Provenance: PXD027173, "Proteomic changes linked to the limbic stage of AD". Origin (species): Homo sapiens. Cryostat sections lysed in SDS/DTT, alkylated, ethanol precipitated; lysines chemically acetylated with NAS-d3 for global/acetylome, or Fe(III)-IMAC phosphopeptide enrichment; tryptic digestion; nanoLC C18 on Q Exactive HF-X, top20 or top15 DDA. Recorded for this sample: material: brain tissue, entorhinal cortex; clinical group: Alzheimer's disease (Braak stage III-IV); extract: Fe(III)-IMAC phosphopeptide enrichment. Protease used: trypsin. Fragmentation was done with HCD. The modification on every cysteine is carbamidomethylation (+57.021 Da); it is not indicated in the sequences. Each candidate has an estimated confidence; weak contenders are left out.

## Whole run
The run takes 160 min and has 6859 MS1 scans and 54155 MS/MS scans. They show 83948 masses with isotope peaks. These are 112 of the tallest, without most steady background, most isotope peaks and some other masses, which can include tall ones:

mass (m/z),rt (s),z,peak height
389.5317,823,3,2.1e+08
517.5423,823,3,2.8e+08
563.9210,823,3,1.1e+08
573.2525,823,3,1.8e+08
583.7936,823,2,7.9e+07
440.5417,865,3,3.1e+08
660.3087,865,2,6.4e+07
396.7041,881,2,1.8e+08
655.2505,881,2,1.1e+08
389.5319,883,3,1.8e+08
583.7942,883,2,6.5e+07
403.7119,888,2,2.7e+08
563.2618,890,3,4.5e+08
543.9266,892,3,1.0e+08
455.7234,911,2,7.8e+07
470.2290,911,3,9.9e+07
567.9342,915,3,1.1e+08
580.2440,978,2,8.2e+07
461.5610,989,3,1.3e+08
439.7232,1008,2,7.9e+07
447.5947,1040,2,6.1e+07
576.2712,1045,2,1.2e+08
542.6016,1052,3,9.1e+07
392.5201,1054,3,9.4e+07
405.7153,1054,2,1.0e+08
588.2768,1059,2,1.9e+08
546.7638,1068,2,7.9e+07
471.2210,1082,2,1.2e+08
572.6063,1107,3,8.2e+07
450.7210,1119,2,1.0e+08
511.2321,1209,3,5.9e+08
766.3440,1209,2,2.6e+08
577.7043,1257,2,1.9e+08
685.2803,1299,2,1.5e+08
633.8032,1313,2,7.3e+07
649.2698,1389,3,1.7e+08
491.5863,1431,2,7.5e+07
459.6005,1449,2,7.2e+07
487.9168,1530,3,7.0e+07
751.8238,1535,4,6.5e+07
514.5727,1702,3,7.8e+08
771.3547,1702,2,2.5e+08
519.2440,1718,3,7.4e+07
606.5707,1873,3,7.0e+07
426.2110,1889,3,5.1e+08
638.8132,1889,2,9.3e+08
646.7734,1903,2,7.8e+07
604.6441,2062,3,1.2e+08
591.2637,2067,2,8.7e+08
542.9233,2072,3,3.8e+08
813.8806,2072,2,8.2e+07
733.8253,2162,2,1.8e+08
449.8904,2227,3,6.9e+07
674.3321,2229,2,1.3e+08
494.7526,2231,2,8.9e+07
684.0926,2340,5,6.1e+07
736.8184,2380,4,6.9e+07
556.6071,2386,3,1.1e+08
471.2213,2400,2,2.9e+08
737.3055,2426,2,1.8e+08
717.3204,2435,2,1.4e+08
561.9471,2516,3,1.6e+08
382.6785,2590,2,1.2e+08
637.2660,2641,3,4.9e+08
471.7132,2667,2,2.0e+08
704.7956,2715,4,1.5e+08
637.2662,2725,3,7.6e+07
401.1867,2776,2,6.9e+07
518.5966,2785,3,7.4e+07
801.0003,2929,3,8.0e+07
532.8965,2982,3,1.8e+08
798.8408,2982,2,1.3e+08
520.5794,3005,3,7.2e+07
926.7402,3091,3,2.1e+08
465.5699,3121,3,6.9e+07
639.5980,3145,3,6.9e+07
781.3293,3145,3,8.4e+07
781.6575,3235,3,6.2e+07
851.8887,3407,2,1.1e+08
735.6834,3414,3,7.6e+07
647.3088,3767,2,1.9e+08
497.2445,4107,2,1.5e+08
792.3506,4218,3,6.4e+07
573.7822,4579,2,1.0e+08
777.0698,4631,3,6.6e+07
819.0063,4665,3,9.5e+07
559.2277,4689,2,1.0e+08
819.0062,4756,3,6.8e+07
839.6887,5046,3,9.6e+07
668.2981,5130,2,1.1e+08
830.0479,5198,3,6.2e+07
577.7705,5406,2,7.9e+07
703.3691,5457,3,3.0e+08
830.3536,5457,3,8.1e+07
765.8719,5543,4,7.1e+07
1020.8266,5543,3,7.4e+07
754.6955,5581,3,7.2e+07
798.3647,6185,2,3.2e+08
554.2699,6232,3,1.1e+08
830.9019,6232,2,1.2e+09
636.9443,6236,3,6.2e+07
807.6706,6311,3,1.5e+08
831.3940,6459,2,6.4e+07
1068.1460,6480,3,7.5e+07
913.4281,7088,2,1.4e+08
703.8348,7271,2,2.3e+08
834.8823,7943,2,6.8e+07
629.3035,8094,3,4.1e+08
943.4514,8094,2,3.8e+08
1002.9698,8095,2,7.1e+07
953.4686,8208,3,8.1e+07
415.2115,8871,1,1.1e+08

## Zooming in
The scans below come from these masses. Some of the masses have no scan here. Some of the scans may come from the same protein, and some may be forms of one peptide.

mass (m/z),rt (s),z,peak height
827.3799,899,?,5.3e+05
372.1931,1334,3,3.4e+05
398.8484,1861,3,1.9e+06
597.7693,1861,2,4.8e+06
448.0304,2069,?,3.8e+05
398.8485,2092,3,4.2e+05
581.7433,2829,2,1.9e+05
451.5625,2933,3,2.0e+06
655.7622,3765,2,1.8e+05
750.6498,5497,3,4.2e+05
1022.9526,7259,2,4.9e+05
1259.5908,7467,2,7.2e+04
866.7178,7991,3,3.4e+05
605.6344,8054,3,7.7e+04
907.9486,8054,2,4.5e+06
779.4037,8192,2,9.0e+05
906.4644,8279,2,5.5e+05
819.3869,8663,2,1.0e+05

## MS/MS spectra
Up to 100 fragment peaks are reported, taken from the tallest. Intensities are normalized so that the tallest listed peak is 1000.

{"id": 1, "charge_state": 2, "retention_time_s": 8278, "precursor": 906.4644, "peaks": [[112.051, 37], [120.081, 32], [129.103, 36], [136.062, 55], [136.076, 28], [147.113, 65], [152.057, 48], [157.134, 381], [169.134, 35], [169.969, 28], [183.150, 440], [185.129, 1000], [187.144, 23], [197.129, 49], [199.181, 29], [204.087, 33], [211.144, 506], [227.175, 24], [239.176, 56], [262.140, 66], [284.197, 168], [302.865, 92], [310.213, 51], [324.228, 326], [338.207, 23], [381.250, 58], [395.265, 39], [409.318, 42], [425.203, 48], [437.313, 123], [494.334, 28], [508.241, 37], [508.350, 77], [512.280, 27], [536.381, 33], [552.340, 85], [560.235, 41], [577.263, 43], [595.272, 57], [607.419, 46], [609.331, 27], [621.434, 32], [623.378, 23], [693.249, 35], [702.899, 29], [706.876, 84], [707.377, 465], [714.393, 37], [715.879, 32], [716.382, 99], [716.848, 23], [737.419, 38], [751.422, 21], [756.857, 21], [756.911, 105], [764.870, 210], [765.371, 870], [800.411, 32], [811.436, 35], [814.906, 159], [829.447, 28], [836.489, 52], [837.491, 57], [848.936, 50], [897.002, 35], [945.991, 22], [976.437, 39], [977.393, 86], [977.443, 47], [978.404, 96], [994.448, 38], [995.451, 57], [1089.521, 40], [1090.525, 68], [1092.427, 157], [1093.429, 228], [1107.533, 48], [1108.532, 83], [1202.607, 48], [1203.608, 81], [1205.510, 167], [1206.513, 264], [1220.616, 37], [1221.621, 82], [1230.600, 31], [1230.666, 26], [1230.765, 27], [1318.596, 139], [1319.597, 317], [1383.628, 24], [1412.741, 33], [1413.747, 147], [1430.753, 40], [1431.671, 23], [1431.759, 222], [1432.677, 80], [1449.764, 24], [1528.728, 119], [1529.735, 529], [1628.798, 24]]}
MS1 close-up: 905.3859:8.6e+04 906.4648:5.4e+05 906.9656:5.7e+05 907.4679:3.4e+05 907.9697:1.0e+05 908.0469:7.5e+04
Peaks accounted for: 147.11 y1 +K, 262.14 y2 +D, 425.20 y3 +Y, 693.25 y5 +S[Phospho]T, 977.39 y8 +ANV, 1092.43 y9 +D, 1205.51 y10 +L, 1318.60 y11 +L, 1431.67 y12 +I, 1528.73 y13 +P, 764.87 y13(2+), 185.13 b2 +AI, 284.20 b3 +V, 381.25 b4 +P, 494.33 b5 +I, 607.42 b6 +L, 129.10 y1-H2O, 508.24 y4-H2O, 595.27 y5-H3PO4, 994.45 y9-H3PO4, 1107.53 y10-H3PO4, 1220.62 y11-H3PO4, 1430.75 y13-H3PO4, 715.88 y13-H3PO4(2+), 157.13 a2, 310.21 IVP internal, 324.23 PIL internal, 437.31 PILL internal, 552.34 PILLD internal, 623.38 PILLDA internal, 136.08 imm(Y), 978.40 y8 13C
Candidate sequences:
- AIVPILLDANVS[Phospho]TYDK 0.55
- AIVPILLDANVST[Phospho]YDK 0.40
Protein: Syntaxin-binding protein 1 (STXBP1, P61764)

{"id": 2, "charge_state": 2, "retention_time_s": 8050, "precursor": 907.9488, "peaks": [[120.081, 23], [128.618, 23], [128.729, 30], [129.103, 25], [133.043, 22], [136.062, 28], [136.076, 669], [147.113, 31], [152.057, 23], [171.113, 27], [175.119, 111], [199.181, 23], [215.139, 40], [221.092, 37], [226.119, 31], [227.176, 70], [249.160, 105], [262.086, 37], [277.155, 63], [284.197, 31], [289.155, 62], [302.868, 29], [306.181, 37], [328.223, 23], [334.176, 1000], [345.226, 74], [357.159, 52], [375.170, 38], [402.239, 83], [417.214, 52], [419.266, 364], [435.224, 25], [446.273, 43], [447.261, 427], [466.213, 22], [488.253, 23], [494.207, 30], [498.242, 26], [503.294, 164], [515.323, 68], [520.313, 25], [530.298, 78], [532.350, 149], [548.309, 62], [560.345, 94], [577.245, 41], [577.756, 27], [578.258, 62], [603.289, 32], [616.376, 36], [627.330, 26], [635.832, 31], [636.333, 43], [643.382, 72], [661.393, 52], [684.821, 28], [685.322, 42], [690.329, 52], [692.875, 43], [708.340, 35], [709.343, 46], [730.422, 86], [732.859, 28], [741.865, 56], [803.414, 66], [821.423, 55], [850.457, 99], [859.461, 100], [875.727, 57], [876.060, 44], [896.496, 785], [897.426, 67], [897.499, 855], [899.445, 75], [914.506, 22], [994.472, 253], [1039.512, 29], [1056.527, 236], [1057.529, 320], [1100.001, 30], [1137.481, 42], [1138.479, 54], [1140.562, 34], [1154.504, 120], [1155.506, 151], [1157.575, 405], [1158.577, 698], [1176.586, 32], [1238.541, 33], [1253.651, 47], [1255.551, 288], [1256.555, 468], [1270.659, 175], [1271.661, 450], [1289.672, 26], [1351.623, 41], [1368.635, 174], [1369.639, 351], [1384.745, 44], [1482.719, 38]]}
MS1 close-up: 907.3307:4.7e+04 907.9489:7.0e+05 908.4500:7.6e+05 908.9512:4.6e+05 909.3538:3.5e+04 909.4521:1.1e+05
Peaks accounted for: 175.12 y1 +R, 345.23 y3 +GL, 446.27 y4 +T, 503.29 y5 +G, 616.38 y6 +L, 730.42 y7 +N, 897.43 y8 +S[Phospho], 994.47 y9 +P, 1154.50 y10 +C, 577.76 y10(2+), 1255.55 y11 +T, 1368.64 y12 +L, 684.82 y12(2+), 171.11 b2 +LG, 334.18 b3 +Y, 447.26 b4 +I, 560.35 b5 +L, 661.39 b6 +T, 821.42 b7 +C, 896.50 y9-H3PO4, 1056.53 y10-H3PO4, 1137.48 y10-NH3, 1157.58 y11-H3PO4, 1270.66 y12-H3PO4, 635.83 y12-H3PO4(2+), 643.38 b6-H2O, 803.41 b7-H2O, 1351.62 b12-H2O, 306.18 a3, 419.27 a4, 532.35 a5, 199.18 IL-CO internal, 215.14 LT internal, 221.09 GY internal, 227.18 IL internal, 249.16 YI-CO internal, 262.09 TC internal, 277.16 YI internal, 328.22 ILT internal, 357.16 LTC-H2O internal, 375.17 LTC internal, 488.25 ILTC internal, 133.04 imm(C(cam)), 136.08 imm(Y), 636.33 y12-H3PO4(2+) 13C, 685.32 y12(2+) 13C, 897.50 y9-H3PO4 13C, 1138.48 y10-NH3 13C, 1155.51 y10 13C
Candidate sequences:
- LGYILTCPS[Phospho]NLGTGLR 0.99
Protein: Creatine kinase B-type (CKB, P12277) (or a close relative)

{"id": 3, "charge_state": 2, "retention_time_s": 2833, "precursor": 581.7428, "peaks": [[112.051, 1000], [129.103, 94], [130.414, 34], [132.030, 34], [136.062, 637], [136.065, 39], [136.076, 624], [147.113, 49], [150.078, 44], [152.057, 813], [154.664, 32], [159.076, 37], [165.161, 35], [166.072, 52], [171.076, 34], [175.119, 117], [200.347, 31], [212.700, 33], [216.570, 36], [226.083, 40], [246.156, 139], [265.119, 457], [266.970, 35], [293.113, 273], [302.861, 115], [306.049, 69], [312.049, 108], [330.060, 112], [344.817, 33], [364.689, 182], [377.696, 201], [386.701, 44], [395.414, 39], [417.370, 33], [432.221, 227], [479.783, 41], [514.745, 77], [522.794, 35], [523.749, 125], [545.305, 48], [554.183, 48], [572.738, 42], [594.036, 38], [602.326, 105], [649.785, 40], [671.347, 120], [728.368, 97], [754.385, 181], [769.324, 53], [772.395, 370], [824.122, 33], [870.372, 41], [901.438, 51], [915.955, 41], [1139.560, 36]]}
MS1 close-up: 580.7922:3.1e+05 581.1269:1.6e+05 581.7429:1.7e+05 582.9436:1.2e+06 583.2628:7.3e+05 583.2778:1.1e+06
Peaks accounted for: 175.12 y1 +R, 246.16 y2 +A, 432.22 y4 +GE, 545.31 y5 +I, 602.33 y6 +G, 769.32 y7 +S[Phospho], 870.37 y8 +T, 293.11 b2 +YE, 671.35 y7-H3PO4, 772.40 y8-H3PO4, 386.70 y8-H3PO4(2+), 901.44 y9-H3PO4, 265.12 a2, 572.74 parent-H2O(2+), 136.08 imm(Y)
Candidate sequences:
- YETS[Phospho]GIGEAR 0.99
Protein: Syntaxin-binding protein 1 (STXBP1, P61764)

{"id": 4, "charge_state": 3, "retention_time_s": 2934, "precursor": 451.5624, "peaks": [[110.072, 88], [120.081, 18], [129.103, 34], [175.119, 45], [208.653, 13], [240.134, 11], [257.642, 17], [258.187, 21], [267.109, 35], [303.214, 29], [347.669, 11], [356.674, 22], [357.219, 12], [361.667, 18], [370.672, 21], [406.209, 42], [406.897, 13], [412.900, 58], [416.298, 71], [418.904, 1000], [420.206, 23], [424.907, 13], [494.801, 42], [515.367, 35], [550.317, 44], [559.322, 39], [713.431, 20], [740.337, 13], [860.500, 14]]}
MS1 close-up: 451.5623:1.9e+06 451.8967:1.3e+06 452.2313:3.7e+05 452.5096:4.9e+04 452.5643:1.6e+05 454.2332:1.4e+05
Peaks accounted for: 175.12 y1 +R, 303.21 y2 +K, 416.30 y3 +L, 208.65 y3(2+), 515.37 y4 +V, 258.19 y4(2+), 406.21 y6(2+) +S[Phospho]E, 267.11 b2 +HE, 713.43 y6-H3PO4, 357.22 y6-H3PO4(2+), 860.50 y7-H3PO4, 494.80 y8-H3PO4(2+), 559.32 y9-H3PO4(2+), 740.34 b6-H3PO4, 370.67 b6-H3PO4(2+), 420.21 b7-H3PO4(2+), 418.90 parent-H3PO4(3+), 110.07 imm(H), 120.08 imm(F)
Candidate sequences:
- HEKFS[Phospho]EVLKR 0.99
Protein: Creatine kinase B-type (CKB, P12277)

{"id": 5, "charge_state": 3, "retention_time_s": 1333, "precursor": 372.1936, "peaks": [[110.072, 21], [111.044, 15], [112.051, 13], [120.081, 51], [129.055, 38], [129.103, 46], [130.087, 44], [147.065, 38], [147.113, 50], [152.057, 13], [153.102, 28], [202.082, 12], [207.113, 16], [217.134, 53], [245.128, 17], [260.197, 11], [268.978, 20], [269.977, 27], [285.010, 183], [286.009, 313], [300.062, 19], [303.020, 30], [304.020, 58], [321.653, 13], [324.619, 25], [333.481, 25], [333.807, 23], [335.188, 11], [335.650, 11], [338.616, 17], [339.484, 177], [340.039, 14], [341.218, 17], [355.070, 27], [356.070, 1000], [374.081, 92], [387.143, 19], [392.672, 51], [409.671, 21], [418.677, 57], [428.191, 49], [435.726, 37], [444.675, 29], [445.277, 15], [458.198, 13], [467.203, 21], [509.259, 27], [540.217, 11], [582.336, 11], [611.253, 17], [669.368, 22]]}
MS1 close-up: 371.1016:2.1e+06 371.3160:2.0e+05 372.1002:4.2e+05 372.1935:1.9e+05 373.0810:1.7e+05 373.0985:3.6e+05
Peaks accounted for: 147.11 y1 +K, 260.20 y2 +L, 445.28 y4 +NA, 582.34 y5 +H, 669.37 y6 +S, 335.19 y6(2+), 435.73 y8(2+) +SN, 509.26 y9(2+) +F, 245.13 b2 +PF, 335.65 b6(2+), 392.67 b7(2+) +N, 428.19 b8(2+) +A, 129.10 y1-H2O, 130.09 y1-NH3, 217.13 a2, 110.07 imm(H), 120.08 imm(F)
Candidate sequences:
- PFSNSHNALK 0.99
Protein: Creatine kinase B-type (CKB, P12277)

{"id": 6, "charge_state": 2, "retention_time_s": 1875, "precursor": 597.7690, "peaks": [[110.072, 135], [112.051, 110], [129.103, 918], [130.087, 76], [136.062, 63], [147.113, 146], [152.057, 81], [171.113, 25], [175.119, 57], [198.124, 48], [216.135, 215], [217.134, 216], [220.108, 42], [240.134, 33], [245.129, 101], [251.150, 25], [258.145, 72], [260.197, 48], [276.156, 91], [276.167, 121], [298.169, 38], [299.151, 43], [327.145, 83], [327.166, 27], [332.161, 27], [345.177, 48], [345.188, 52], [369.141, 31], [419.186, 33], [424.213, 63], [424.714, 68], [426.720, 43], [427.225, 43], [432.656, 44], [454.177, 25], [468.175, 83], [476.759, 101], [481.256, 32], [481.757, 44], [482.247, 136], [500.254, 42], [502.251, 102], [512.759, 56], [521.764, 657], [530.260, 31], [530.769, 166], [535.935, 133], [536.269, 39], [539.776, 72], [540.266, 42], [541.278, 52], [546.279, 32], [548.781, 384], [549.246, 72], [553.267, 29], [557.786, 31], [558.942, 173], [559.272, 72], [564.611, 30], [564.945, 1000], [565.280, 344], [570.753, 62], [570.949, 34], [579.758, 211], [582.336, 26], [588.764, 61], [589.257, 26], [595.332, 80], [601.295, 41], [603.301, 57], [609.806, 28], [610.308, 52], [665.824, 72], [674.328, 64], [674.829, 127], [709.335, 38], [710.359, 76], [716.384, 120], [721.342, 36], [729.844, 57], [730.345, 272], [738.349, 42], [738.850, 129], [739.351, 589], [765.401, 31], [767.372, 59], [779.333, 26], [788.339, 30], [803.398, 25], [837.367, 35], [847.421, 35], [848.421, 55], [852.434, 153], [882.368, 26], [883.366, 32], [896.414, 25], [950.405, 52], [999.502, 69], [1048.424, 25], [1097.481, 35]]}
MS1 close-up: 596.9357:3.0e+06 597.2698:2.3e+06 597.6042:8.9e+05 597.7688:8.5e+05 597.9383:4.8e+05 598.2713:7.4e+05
Against scan 5, this peptide measures about 79.96 Da heavier. The peaks in common include that scan's b2, y1, y2 and y5. Shifted by that mass, divided by the ion's charge: scan 5's b7(2+) to 432.66, b8(2+) to 468.18, y9(2+) to 549.25.
Peaks accounted for: 147.11 y1 +K, 260.20 y2 +L, 582.34 y5 +HNA, 950.41 y8 +SNS[Phospho], 1097.48 y9 +F, 549.25 y9(2+), 245.13 b2 +PF, 332.16 b3 +S, 432.66 b7(2+), 468.18 b8(2+) +A, 1048.42 b9 +L, 129.10 y1-H2O, 130.09 y1-NH3, 765.40 y7-H3PO4, 852.43 y8-H3PO4, 426.72 y8-H3PO4(2+), 999.50 y9-H3PO4, 500.25 y9-H3PO4(2+), 837.37 b8-H3PO4, 419.19 b8-H3PO4(2+), 217.13 a2, 548.78 parent-H3PO4(2+), 588.76 parent-H2O(2+), 589.26 parent-NH3(2+), 110.07 imm(H), 427.23 y8-H3PO4(2+) 13C
Candidate sequences:
- PFSNS[Phospho]HNALK 0.95
Protein: Creatine kinase B-type (CKB, P12277)

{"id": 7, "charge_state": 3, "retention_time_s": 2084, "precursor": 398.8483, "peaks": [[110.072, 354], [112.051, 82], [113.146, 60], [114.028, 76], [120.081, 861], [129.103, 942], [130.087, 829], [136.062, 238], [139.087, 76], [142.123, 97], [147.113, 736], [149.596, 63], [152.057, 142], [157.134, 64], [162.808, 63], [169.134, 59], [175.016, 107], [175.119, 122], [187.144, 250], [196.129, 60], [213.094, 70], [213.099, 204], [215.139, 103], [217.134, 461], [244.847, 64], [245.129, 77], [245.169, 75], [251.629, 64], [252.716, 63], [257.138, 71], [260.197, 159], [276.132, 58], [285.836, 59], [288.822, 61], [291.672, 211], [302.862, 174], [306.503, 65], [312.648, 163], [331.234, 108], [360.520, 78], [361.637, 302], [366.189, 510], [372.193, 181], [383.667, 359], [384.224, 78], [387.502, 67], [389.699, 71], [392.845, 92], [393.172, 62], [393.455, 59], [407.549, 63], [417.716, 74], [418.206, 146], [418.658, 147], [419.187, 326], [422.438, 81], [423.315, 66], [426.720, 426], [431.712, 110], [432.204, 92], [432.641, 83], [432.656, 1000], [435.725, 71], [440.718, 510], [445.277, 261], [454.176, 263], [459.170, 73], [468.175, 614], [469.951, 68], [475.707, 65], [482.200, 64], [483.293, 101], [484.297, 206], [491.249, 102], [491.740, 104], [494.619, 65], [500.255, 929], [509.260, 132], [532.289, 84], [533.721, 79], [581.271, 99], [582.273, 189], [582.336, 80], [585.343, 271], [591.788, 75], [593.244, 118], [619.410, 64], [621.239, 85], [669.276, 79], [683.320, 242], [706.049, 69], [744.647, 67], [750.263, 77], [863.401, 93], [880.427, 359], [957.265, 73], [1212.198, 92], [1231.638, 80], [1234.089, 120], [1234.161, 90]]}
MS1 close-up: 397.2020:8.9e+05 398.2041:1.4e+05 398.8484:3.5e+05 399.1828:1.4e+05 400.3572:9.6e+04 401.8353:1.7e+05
The same neutral mass as scan 6, in a different charge state, but 3 min later. A modification may sit on another residue here, which would move the fragments between the two sites. Shared peaks include scan 6's b2, b7(2+), b8(2+), y1, y2 and y5.
Peaks accounted for: 147.11 y1 +K, 260.20 y2 +L, 331.23 y3 +A, 445.28 y4 +N, 582.34 y5 +H, 291.67 y5(2+), 475.71 y8(2+) +S[Phospho]NS, 245.13 b2 +PF, 750.26 b6, 432.66 b7(2+) +N, 468.18 b8(2+) +A, 129.10 y1-H2O, 130.09 y1-NH3, 426.72 y8-H3PO4(2+), 500.26 y9-H3PO4(2+), 383.67 b7-H3PO4(2+), 419.19 b8-H3PO4(2+), 459.17 b8-H2O(2+), 217.13 a2, 366.19 parent-H3PO4(3+), 392.85 parent-H2O(3+), 393.17 parent-NH3(3+), 110.07 imm(H), 120.08 imm(F)
Candidate sequences:
- PFS[Phospho]NSHNALK 0.70
- PFSNS[Phospho]HNALK 0.30
Protein: Creatine kinase B-type (CKB, P12277)

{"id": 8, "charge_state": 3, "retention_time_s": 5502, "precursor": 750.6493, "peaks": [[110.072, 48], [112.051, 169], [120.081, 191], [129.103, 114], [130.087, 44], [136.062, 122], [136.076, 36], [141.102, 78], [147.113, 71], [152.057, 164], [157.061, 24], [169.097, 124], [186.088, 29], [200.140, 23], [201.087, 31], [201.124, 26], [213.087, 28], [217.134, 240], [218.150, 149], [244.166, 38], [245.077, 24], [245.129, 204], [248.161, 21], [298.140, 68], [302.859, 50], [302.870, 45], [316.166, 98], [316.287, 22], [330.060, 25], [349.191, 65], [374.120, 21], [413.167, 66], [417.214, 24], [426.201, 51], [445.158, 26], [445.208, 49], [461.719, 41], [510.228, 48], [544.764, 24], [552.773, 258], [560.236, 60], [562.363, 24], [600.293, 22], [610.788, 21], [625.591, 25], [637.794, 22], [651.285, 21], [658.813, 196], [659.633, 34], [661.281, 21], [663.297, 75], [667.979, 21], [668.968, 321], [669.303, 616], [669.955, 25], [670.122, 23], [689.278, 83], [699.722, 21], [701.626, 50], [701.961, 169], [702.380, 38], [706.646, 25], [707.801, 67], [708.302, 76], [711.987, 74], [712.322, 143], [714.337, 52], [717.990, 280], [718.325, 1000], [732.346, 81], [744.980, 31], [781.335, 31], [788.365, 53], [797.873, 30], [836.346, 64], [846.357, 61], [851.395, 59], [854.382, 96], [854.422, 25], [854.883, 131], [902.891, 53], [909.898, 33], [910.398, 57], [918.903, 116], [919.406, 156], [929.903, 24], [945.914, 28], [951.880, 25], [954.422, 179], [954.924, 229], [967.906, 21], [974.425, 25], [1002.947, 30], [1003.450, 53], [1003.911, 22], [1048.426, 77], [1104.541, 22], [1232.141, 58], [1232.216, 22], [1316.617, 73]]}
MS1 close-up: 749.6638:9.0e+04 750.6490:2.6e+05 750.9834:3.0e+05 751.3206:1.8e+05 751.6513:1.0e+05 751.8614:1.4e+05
Peaks accounted for: 147.11 y1 +K, 218.15 y2 +A, 349.19 y3 +M, 600.29 y5 +NH, 714.34 y6 +N, 851.40 y7 +H, 426.20 y7(2+), 461.72 y8(2+) +A, 707.80 y12(2+), 781.34 y13(2+) +F, 701.63 y18(3+), 245.13 b2 +FP, 316.17 b3 +A, 445.21 b4 +E, 560.24 b5 +D, 689.28 b6 +E, 836.35 b7 +F, 1048.43 b9 +PD, 129.10 y1-H2O, 130.09 y1-NH3, 200.14 y2-H2O, 201.12 y2-NH3, 1104.54 y10-H3PO4, 552.77 y10-H3PO4(2+), 1316.62 y12-H3PO4, 658.81 y12-H3PO4(2+), 732.35 y13-H3PO4(2+), 854.38 y15-H3PO4(2+), 918.90 y16-H3PO4(2+), 954.42 y17-H3PO4(2+), 1002.95 y18-H3PO4(2+), 217.13 a2, 417.21 a4, 661.28 a6, 717.99 parent-H3PO4(3+), 744.98 parent-NH3(3+), 298.14 PAE internal, 374.12 EDE internal, 413.17 PAED internal, 445.16 AEDE internal, 110.07 imm(H), 120.08 imm(F), 708.30 y12(2+) 13C, 854.88 y15-H3PO4(2+) 13C, 919.41 y16-H3PO4(2+) 13C, 954.92 y17-H3PO4(2+) 13C, 1003.45 y18-H3PO4(2+) 13C
Candidate sequences:
- FPAEDEFPDLS[Phospho]AHNNHMAK 0.99
Protein: Creatine kinase B-type (CKB, P12277)

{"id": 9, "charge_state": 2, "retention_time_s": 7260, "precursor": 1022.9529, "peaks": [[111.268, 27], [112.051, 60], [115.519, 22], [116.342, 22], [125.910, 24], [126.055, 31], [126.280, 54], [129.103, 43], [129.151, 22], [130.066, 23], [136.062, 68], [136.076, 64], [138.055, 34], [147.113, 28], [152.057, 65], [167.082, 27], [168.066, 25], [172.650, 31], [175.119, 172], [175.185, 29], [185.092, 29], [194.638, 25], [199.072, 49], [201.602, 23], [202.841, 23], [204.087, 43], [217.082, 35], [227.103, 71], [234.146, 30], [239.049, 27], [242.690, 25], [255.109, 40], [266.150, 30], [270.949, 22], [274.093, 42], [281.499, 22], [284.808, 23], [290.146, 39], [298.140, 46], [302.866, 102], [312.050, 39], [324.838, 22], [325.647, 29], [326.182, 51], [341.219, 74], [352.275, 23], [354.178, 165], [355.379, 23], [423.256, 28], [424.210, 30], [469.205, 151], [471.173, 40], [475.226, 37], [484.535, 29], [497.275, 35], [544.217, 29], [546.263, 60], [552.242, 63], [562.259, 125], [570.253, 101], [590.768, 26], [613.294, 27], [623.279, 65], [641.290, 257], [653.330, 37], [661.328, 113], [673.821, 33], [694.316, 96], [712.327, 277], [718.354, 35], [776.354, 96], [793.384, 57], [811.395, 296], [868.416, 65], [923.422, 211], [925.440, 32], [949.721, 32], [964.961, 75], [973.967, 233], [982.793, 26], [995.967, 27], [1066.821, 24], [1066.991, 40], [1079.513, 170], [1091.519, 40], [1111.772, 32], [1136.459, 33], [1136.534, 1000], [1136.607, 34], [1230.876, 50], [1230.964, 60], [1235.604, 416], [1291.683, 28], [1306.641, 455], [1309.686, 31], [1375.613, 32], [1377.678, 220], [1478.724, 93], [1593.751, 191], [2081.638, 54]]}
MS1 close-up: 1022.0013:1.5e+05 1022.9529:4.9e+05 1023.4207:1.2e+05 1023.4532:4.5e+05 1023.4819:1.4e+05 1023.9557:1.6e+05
Peaks accounted for: 175.12 y1 +R, 290.15 y2 +D, 475.23 y4 +NA, 562.26 y5 +S, 661.33 y6 +V, 776.35 y7 +D, 923.42 y8 +F, 1079.51 y10 +GV, 1136.53 y11 +G, 1235.60 y12 +V, 1306.64 y13 +A, 1377.68 y14 +A, 1478.72 y15 +T, 1593.75 y16 +D, 255.11 b4-H3PO4, 354.18 b5-H3PO4, 469.21 b6-H3PO4, 570.25 b7-H3PO4, 641.29 b8-H3PO4, 712.33 b9-H3PO4, 811.40 b10-H3PO4, 868.42 b11-H3PO4, 925.44 b12-H3PO4, 973.97 parent-H3PO4(2+), 199.07 DT-H2O internal, 217.08 DT internal
Candidate sequences:
- GT[Phospho]GGVDTAAVGGVFDVSNADR 0.99
Protein: Creatine kinase B-type (CKB, P12277)

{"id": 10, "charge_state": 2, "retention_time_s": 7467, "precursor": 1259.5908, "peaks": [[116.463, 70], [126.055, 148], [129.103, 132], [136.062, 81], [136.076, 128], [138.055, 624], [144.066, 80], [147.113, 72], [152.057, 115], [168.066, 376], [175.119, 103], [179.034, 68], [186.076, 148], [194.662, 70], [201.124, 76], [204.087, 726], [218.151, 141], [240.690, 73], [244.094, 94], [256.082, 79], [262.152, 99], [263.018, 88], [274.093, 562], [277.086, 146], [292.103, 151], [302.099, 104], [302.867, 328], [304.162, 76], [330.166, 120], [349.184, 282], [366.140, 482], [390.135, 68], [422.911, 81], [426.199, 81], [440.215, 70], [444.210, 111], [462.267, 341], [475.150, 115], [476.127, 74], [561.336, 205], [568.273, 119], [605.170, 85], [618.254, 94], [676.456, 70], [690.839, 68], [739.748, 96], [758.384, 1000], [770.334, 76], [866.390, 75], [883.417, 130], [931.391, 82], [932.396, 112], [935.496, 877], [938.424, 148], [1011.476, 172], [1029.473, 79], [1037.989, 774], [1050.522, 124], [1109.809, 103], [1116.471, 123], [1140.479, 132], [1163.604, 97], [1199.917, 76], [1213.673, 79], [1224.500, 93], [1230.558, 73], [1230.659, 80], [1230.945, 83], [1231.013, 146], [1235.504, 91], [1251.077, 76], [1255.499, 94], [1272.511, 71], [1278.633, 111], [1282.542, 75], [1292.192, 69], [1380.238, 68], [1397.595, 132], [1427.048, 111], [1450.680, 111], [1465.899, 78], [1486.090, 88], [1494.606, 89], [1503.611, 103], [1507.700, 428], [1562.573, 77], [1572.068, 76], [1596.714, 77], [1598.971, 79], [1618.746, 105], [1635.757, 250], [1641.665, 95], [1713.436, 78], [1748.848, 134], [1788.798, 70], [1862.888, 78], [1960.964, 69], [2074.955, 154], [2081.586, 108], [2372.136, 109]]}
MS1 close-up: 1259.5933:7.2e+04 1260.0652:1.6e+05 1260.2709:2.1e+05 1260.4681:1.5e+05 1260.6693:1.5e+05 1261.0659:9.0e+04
Peaks accounted for: 175.12 y1 +R, 262.15 y2 +S, 349.18 y3 +S, 462.27 y4 +L, 561.34 y5 +V, 935.50 y8 +PNY, 1050.52 y9 +D, 1163.60 y10 +L, 1278.63 y11 +D, 1450.68 y13 +GD, 1507.70 y14 +G, 1635.76 y15 +Q, 1748.85 y16 +L, 1862.89 y17 +N, 2074.96 y19 +PD, 1037.99 y19(2+), 330.17 b3 +TDL, 444.21 b4 +N, 770.33 b7 +PDN, 883.42 b8 +L, 1011.48 b9 +Q, 1618.75 y15-NH3, 1029.47 y19-NH3(2+), 426.20 b4-H2O, 866.39 b8-NH3, 1251.08 parent-NH3(2+), 440.22 DLNP internal, 568.27 PDNLQ internal, 136.08 imm(Y)
Candidate sequences:
- TDLNPDNLQGGDDLDPNYVLSSR 0.99
Protein: Creatine kinase B-type (CKB, P12277)

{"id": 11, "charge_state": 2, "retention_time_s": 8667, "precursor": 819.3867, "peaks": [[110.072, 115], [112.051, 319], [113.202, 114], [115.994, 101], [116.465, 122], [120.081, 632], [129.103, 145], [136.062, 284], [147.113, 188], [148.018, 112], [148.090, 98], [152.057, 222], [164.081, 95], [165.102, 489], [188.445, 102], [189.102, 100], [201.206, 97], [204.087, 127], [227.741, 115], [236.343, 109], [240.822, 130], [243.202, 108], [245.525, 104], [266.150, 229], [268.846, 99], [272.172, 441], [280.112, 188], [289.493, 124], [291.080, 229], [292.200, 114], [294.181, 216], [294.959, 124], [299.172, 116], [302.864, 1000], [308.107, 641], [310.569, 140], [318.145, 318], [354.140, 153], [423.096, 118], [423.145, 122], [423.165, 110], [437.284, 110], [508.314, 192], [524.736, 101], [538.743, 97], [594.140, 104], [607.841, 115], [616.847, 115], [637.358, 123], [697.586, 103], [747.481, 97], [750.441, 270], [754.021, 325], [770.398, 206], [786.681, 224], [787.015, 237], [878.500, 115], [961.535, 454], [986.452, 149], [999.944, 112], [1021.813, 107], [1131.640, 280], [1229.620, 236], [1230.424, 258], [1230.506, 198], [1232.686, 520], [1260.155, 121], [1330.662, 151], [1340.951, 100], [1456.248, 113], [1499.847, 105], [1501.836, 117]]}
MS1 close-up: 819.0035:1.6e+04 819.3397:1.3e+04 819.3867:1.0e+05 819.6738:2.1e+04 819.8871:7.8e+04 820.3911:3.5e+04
Peaks accounted for: 147.11 y1 +K, 294.18 y2 +F, 508.31 y4 +TL, 637.36 y5 +E, 750.44 y6 +I, 878.50 y7 +Q, 1229.62 y10 +GLT[Phospho], 1330.66 y11 +T, 308.11 b2 +FC, 129.10 y1-H2O, 961.54 y8-H3PO4, 1131.64 y10-H3PO4, 1232.69 y11-H3PO4, 616.85 y11-H3PO4(2+), 280.11 a2, 770.40 parent-H3PO4(2+), 423.17 LT[Phospho]Q internal, 120.08 imm(F)
Candidate sequences:
- FCTGLT[Phospho]QIETLFK 0.99
Protein: Creatine kinase B-type (CKB, P12277)

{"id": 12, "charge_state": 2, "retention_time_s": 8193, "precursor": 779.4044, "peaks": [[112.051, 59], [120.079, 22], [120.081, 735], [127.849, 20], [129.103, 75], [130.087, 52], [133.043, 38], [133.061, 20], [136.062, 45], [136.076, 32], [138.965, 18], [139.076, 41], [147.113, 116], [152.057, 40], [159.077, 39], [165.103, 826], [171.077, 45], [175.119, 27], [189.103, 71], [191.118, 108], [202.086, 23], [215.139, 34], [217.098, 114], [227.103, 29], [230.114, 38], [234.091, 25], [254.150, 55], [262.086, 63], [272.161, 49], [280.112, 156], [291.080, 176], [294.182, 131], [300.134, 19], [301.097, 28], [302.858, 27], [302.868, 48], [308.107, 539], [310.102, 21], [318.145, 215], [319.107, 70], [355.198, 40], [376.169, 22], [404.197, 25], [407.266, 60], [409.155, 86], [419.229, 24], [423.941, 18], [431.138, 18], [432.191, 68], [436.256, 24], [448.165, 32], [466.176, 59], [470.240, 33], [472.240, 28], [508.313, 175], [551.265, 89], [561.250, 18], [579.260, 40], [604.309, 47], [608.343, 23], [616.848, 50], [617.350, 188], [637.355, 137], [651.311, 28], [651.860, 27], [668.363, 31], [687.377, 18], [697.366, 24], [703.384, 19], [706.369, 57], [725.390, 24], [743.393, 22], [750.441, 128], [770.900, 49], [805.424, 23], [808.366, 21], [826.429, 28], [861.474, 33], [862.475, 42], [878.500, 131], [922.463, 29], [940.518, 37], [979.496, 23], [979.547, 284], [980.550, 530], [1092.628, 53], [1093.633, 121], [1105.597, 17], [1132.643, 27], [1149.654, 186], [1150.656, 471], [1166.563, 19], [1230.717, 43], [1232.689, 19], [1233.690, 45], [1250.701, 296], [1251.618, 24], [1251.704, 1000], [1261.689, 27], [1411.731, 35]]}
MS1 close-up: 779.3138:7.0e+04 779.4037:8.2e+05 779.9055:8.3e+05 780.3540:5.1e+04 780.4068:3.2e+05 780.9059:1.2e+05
Compared with scan 11, this peptide measures about 79.96 Da lighter. Shared peaks include scan 11's b2, y1, y2, y4, y5, y6 and y7. Shifted by that mass: scan 11's y10 to 1149.65, y11 to 1250.70.
Peaks accounted for: 147.11 y1 +K, 294.18 y2 +F, 407.27 y3 +L, 508.31 y4 +T, 637.36 y5 +E, 750.44 y6 +I, 878.50 y7 +Q, 979.55 y8 +T, 1092.63 y9 +L, 1149.65 y10 +G, 1250.70 y11 +T, 308.11 b2 +FC, 409.16 b3 +T, 466.18 b4 +G, 579.26 b5 +L, 808.37 b7 +TQ, 129.10 y1-H2O, 130.09 y1-NH3, 861.47 y7-NH3, 1232.69 y11-H2O, 616.85 y11-H2O(2+), 448.17 b4-H2O, 561.25 b5-H2O, 280.11 a2, 551.27 a5, 159.08 TG internal, 215.14 LT internal, 230.11 TQ internal, 234.09 CT-CO internal, 254.15 TGL-H2O internal, 262.09 CT internal, 272.16 TGL internal, 301.10 CTG-H2O internal, 319.11 CTG internal, 432.19 CTGL internal, 472.24 TQIE internal, 120.08 imm(F), 133.04 imm(C(cam))
Candidate sequences:
- FCTGLTQIETLFK 0.99
Protein: Creatine kinase B-type (CKB, P12277)

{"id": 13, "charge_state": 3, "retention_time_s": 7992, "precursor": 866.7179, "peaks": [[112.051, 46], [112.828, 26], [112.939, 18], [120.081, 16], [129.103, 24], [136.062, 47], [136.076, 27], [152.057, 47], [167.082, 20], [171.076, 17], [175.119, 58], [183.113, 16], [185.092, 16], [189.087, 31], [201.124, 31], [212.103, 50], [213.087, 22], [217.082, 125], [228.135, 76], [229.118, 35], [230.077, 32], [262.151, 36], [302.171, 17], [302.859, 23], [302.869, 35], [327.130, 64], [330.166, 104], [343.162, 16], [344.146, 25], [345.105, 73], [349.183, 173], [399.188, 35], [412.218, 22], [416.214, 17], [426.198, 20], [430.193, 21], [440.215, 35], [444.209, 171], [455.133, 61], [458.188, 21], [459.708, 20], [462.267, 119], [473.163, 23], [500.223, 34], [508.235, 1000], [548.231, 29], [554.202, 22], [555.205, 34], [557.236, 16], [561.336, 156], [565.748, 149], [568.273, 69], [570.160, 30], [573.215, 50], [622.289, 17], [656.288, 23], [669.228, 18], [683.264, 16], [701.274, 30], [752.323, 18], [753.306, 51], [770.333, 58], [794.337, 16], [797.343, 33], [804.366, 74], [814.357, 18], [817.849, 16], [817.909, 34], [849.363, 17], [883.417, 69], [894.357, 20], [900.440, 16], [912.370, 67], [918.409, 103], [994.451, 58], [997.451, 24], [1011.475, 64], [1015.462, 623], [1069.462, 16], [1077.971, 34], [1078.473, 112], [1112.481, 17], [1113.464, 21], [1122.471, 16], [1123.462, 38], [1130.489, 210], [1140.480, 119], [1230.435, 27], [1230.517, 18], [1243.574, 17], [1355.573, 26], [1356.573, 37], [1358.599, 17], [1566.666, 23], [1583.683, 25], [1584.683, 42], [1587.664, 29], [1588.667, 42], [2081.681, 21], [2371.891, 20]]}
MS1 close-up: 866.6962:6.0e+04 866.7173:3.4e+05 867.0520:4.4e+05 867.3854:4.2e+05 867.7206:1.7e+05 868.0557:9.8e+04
Compared with scan 10, this peptide measures about 79.96 Da heavier. Recurring here: scan 10's b7, b8, b9, y1, y2, y3, y4 and y5. Moved by the same mass: that scan's y8 to 1015.46, y9 to 1130.49, y10 to 1243.57, y11 to 1358.60, y14 to 1587.66.
Peaks accounted for: 175.12 y1 +R, 262.15 y2 +S, 349.18 y3 +S, 462.27 y4 +L, 561.34 y5 +V, 804.37 y6 +Y[Phospho], 918.41 y7 +N, 459.71 y7(2+), 1015.46 y8 +P, 508.24 y8(2+), 1130.49 y9 +D, 565.75 y9(2+), 1243.57 y10 +L, 622.29 y10(2+), 1358.60 y11 +D, 1587.66 y14 +GGD, 794.34 y14(2+), 1077.97 y19(2+), 217.08 b2 +TD, 330.17 b3 +L, 444.21 b4 +N, 656.29 b6 +PD, 770.33 b7 +N, 883.42 b8 +L, 1011.48 b9 +Q, 1355.57 b13, 1583.68 b15 +LD, 997.45 y8-H2O, 1112.48 y9-H2O, 1113.46 y9-NH3, 557.24 y9-NH3(2+), 849.36 y15-H2O(2+), 1069.46 y19-NH3(2+), 426.20 b4-H2O, 752.32 b7-H2O, 753.31 b7-NH3, 994.45 b9-NH3, 1566.67 b15-NH3, 189.09 a2, 302.17 a3, 416.21 a4, 183.11 LS-H2O internal, 185.09 PD-CO internal, 201.12 LS internal, 212.10 NP internal, 213.09 PD internal, 228.14 LN internal, 229.12 DL internal, 230.08 DN internal, 327.13 NPD internal, 343.16 DLN internal, 344.15 DDL internal, 345.11 GGDD internal, 440.22 DLNP internal, 455.13 PNY[Phospho] internal, 554.20 PNY[Phospho]V internal, 568.27 PDNLQ internal, 570.16 DPNY[Phospho] internal, 136.08 imm(Y), 1356.57 b13 13C, 1584.68 b15 13C, 1588.67 y14 13C
Candidate sequences:
- TDLNPDNLQGGDDLDPNY[Phospho]VLSSR 0.99
Protein: Creatine kinase B-type (CKB, P12277)

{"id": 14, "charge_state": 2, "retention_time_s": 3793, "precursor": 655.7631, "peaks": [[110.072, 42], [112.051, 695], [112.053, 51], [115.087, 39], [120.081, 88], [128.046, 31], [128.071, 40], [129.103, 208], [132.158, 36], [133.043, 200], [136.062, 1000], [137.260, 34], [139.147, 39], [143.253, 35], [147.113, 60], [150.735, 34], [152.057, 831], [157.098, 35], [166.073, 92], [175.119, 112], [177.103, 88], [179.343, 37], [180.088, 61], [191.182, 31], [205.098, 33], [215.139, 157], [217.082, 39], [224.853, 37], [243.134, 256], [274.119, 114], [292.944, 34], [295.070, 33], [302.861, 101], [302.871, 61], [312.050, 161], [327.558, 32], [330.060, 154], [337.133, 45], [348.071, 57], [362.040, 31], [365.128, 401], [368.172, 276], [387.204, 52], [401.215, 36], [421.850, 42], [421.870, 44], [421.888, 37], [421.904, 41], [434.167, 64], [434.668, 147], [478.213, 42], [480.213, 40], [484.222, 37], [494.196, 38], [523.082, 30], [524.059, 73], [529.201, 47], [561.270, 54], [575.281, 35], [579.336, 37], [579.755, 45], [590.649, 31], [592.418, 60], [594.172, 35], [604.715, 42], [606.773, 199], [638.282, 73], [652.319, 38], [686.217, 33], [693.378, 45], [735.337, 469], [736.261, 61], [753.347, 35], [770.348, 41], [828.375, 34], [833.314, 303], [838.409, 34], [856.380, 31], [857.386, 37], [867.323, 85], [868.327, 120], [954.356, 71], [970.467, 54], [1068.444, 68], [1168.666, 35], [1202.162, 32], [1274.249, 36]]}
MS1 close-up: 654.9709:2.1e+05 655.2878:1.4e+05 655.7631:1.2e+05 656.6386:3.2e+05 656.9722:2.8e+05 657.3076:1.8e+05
Peaks accounted for: 175.12 y1 +R, 736.26 y5, 833.31 y6 +P, 205.10 b2 +GF, 365.13 b3 +C, 478.21 b4 +L, 638.28 y5-H3PO4, 735.34 y6-H3PO4, 368.17 y6-H3PO4(2+), 177.10 a2, 337.13 a3, 606.77 parent-H3PO4(2+), 110.07 imm(H), 120.08 imm(F), 133.04 imm(C(cam))
Candidate sequences:
- GFCLPPHCS[Phospho]R 0.99
Protein: Creatine kinase B-type (CKB, P12277)

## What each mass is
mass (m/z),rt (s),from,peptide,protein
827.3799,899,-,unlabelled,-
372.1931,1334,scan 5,PFSNSHNALK,CKB
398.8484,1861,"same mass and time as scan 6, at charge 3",PFSNS[Phospho]HNALK,CKB
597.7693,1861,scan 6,PFSNS[Phospho]HNALK,CKB
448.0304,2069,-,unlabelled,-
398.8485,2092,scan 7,PFS[Phospho]NSHNALK (site uncertain),CKB
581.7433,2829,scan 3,YETS[Phospho]GIGEAR,STXBP1
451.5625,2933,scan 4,HEKFS[Phospho]EVLKR,CKB
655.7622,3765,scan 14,GFCLPPHCS[Phospho]R,CKB
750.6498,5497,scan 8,FPAEDEFPDLS[Phospho]AHNNHMAK,CKB
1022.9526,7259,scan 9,GT[Phospho]GGVDTAAVGGVFDVSNADR,CKB
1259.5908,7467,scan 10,TDLNPDNLQGGDDLDPNYVLSSR,CKB
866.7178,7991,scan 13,TDLNPDNLQGGDDLDPNY[Phospho]VLSSR,CKB
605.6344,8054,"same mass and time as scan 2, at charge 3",LGYILTCPS[Phospho]NLGTGLR,CKB (or a close relative)
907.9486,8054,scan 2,LGYILTCPS[Phospho]NLGTGLR,CKB (or a close relative)
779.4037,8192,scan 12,FCTGLTQIETLFK,CKB
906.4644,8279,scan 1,AIVPILLDANVS[Phospho]TYDK (site uncertain),STXBP1
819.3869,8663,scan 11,FCTGLT[Phospho]QIETLFK,CKB

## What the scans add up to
- Scans 1 and 3: 2 peptides of Syntaxin-binding protein 1 (STXBP1, P61764). These scans cover residues 266-275 and 389-404 of its 594 residues.
- Scans 2, 4, 5, 6, 7, 8, 9, 10, 11, 12, 13 and 14: 8 peptides of Creatine kinase B-type (CKB, P12277). These scans cover residues 2-11, 14-32, 108-130, 139-148, 253-265, 277-292, 305-314 and 321-341 of its 381 residues. 1 of the peptides could also come from a close relative.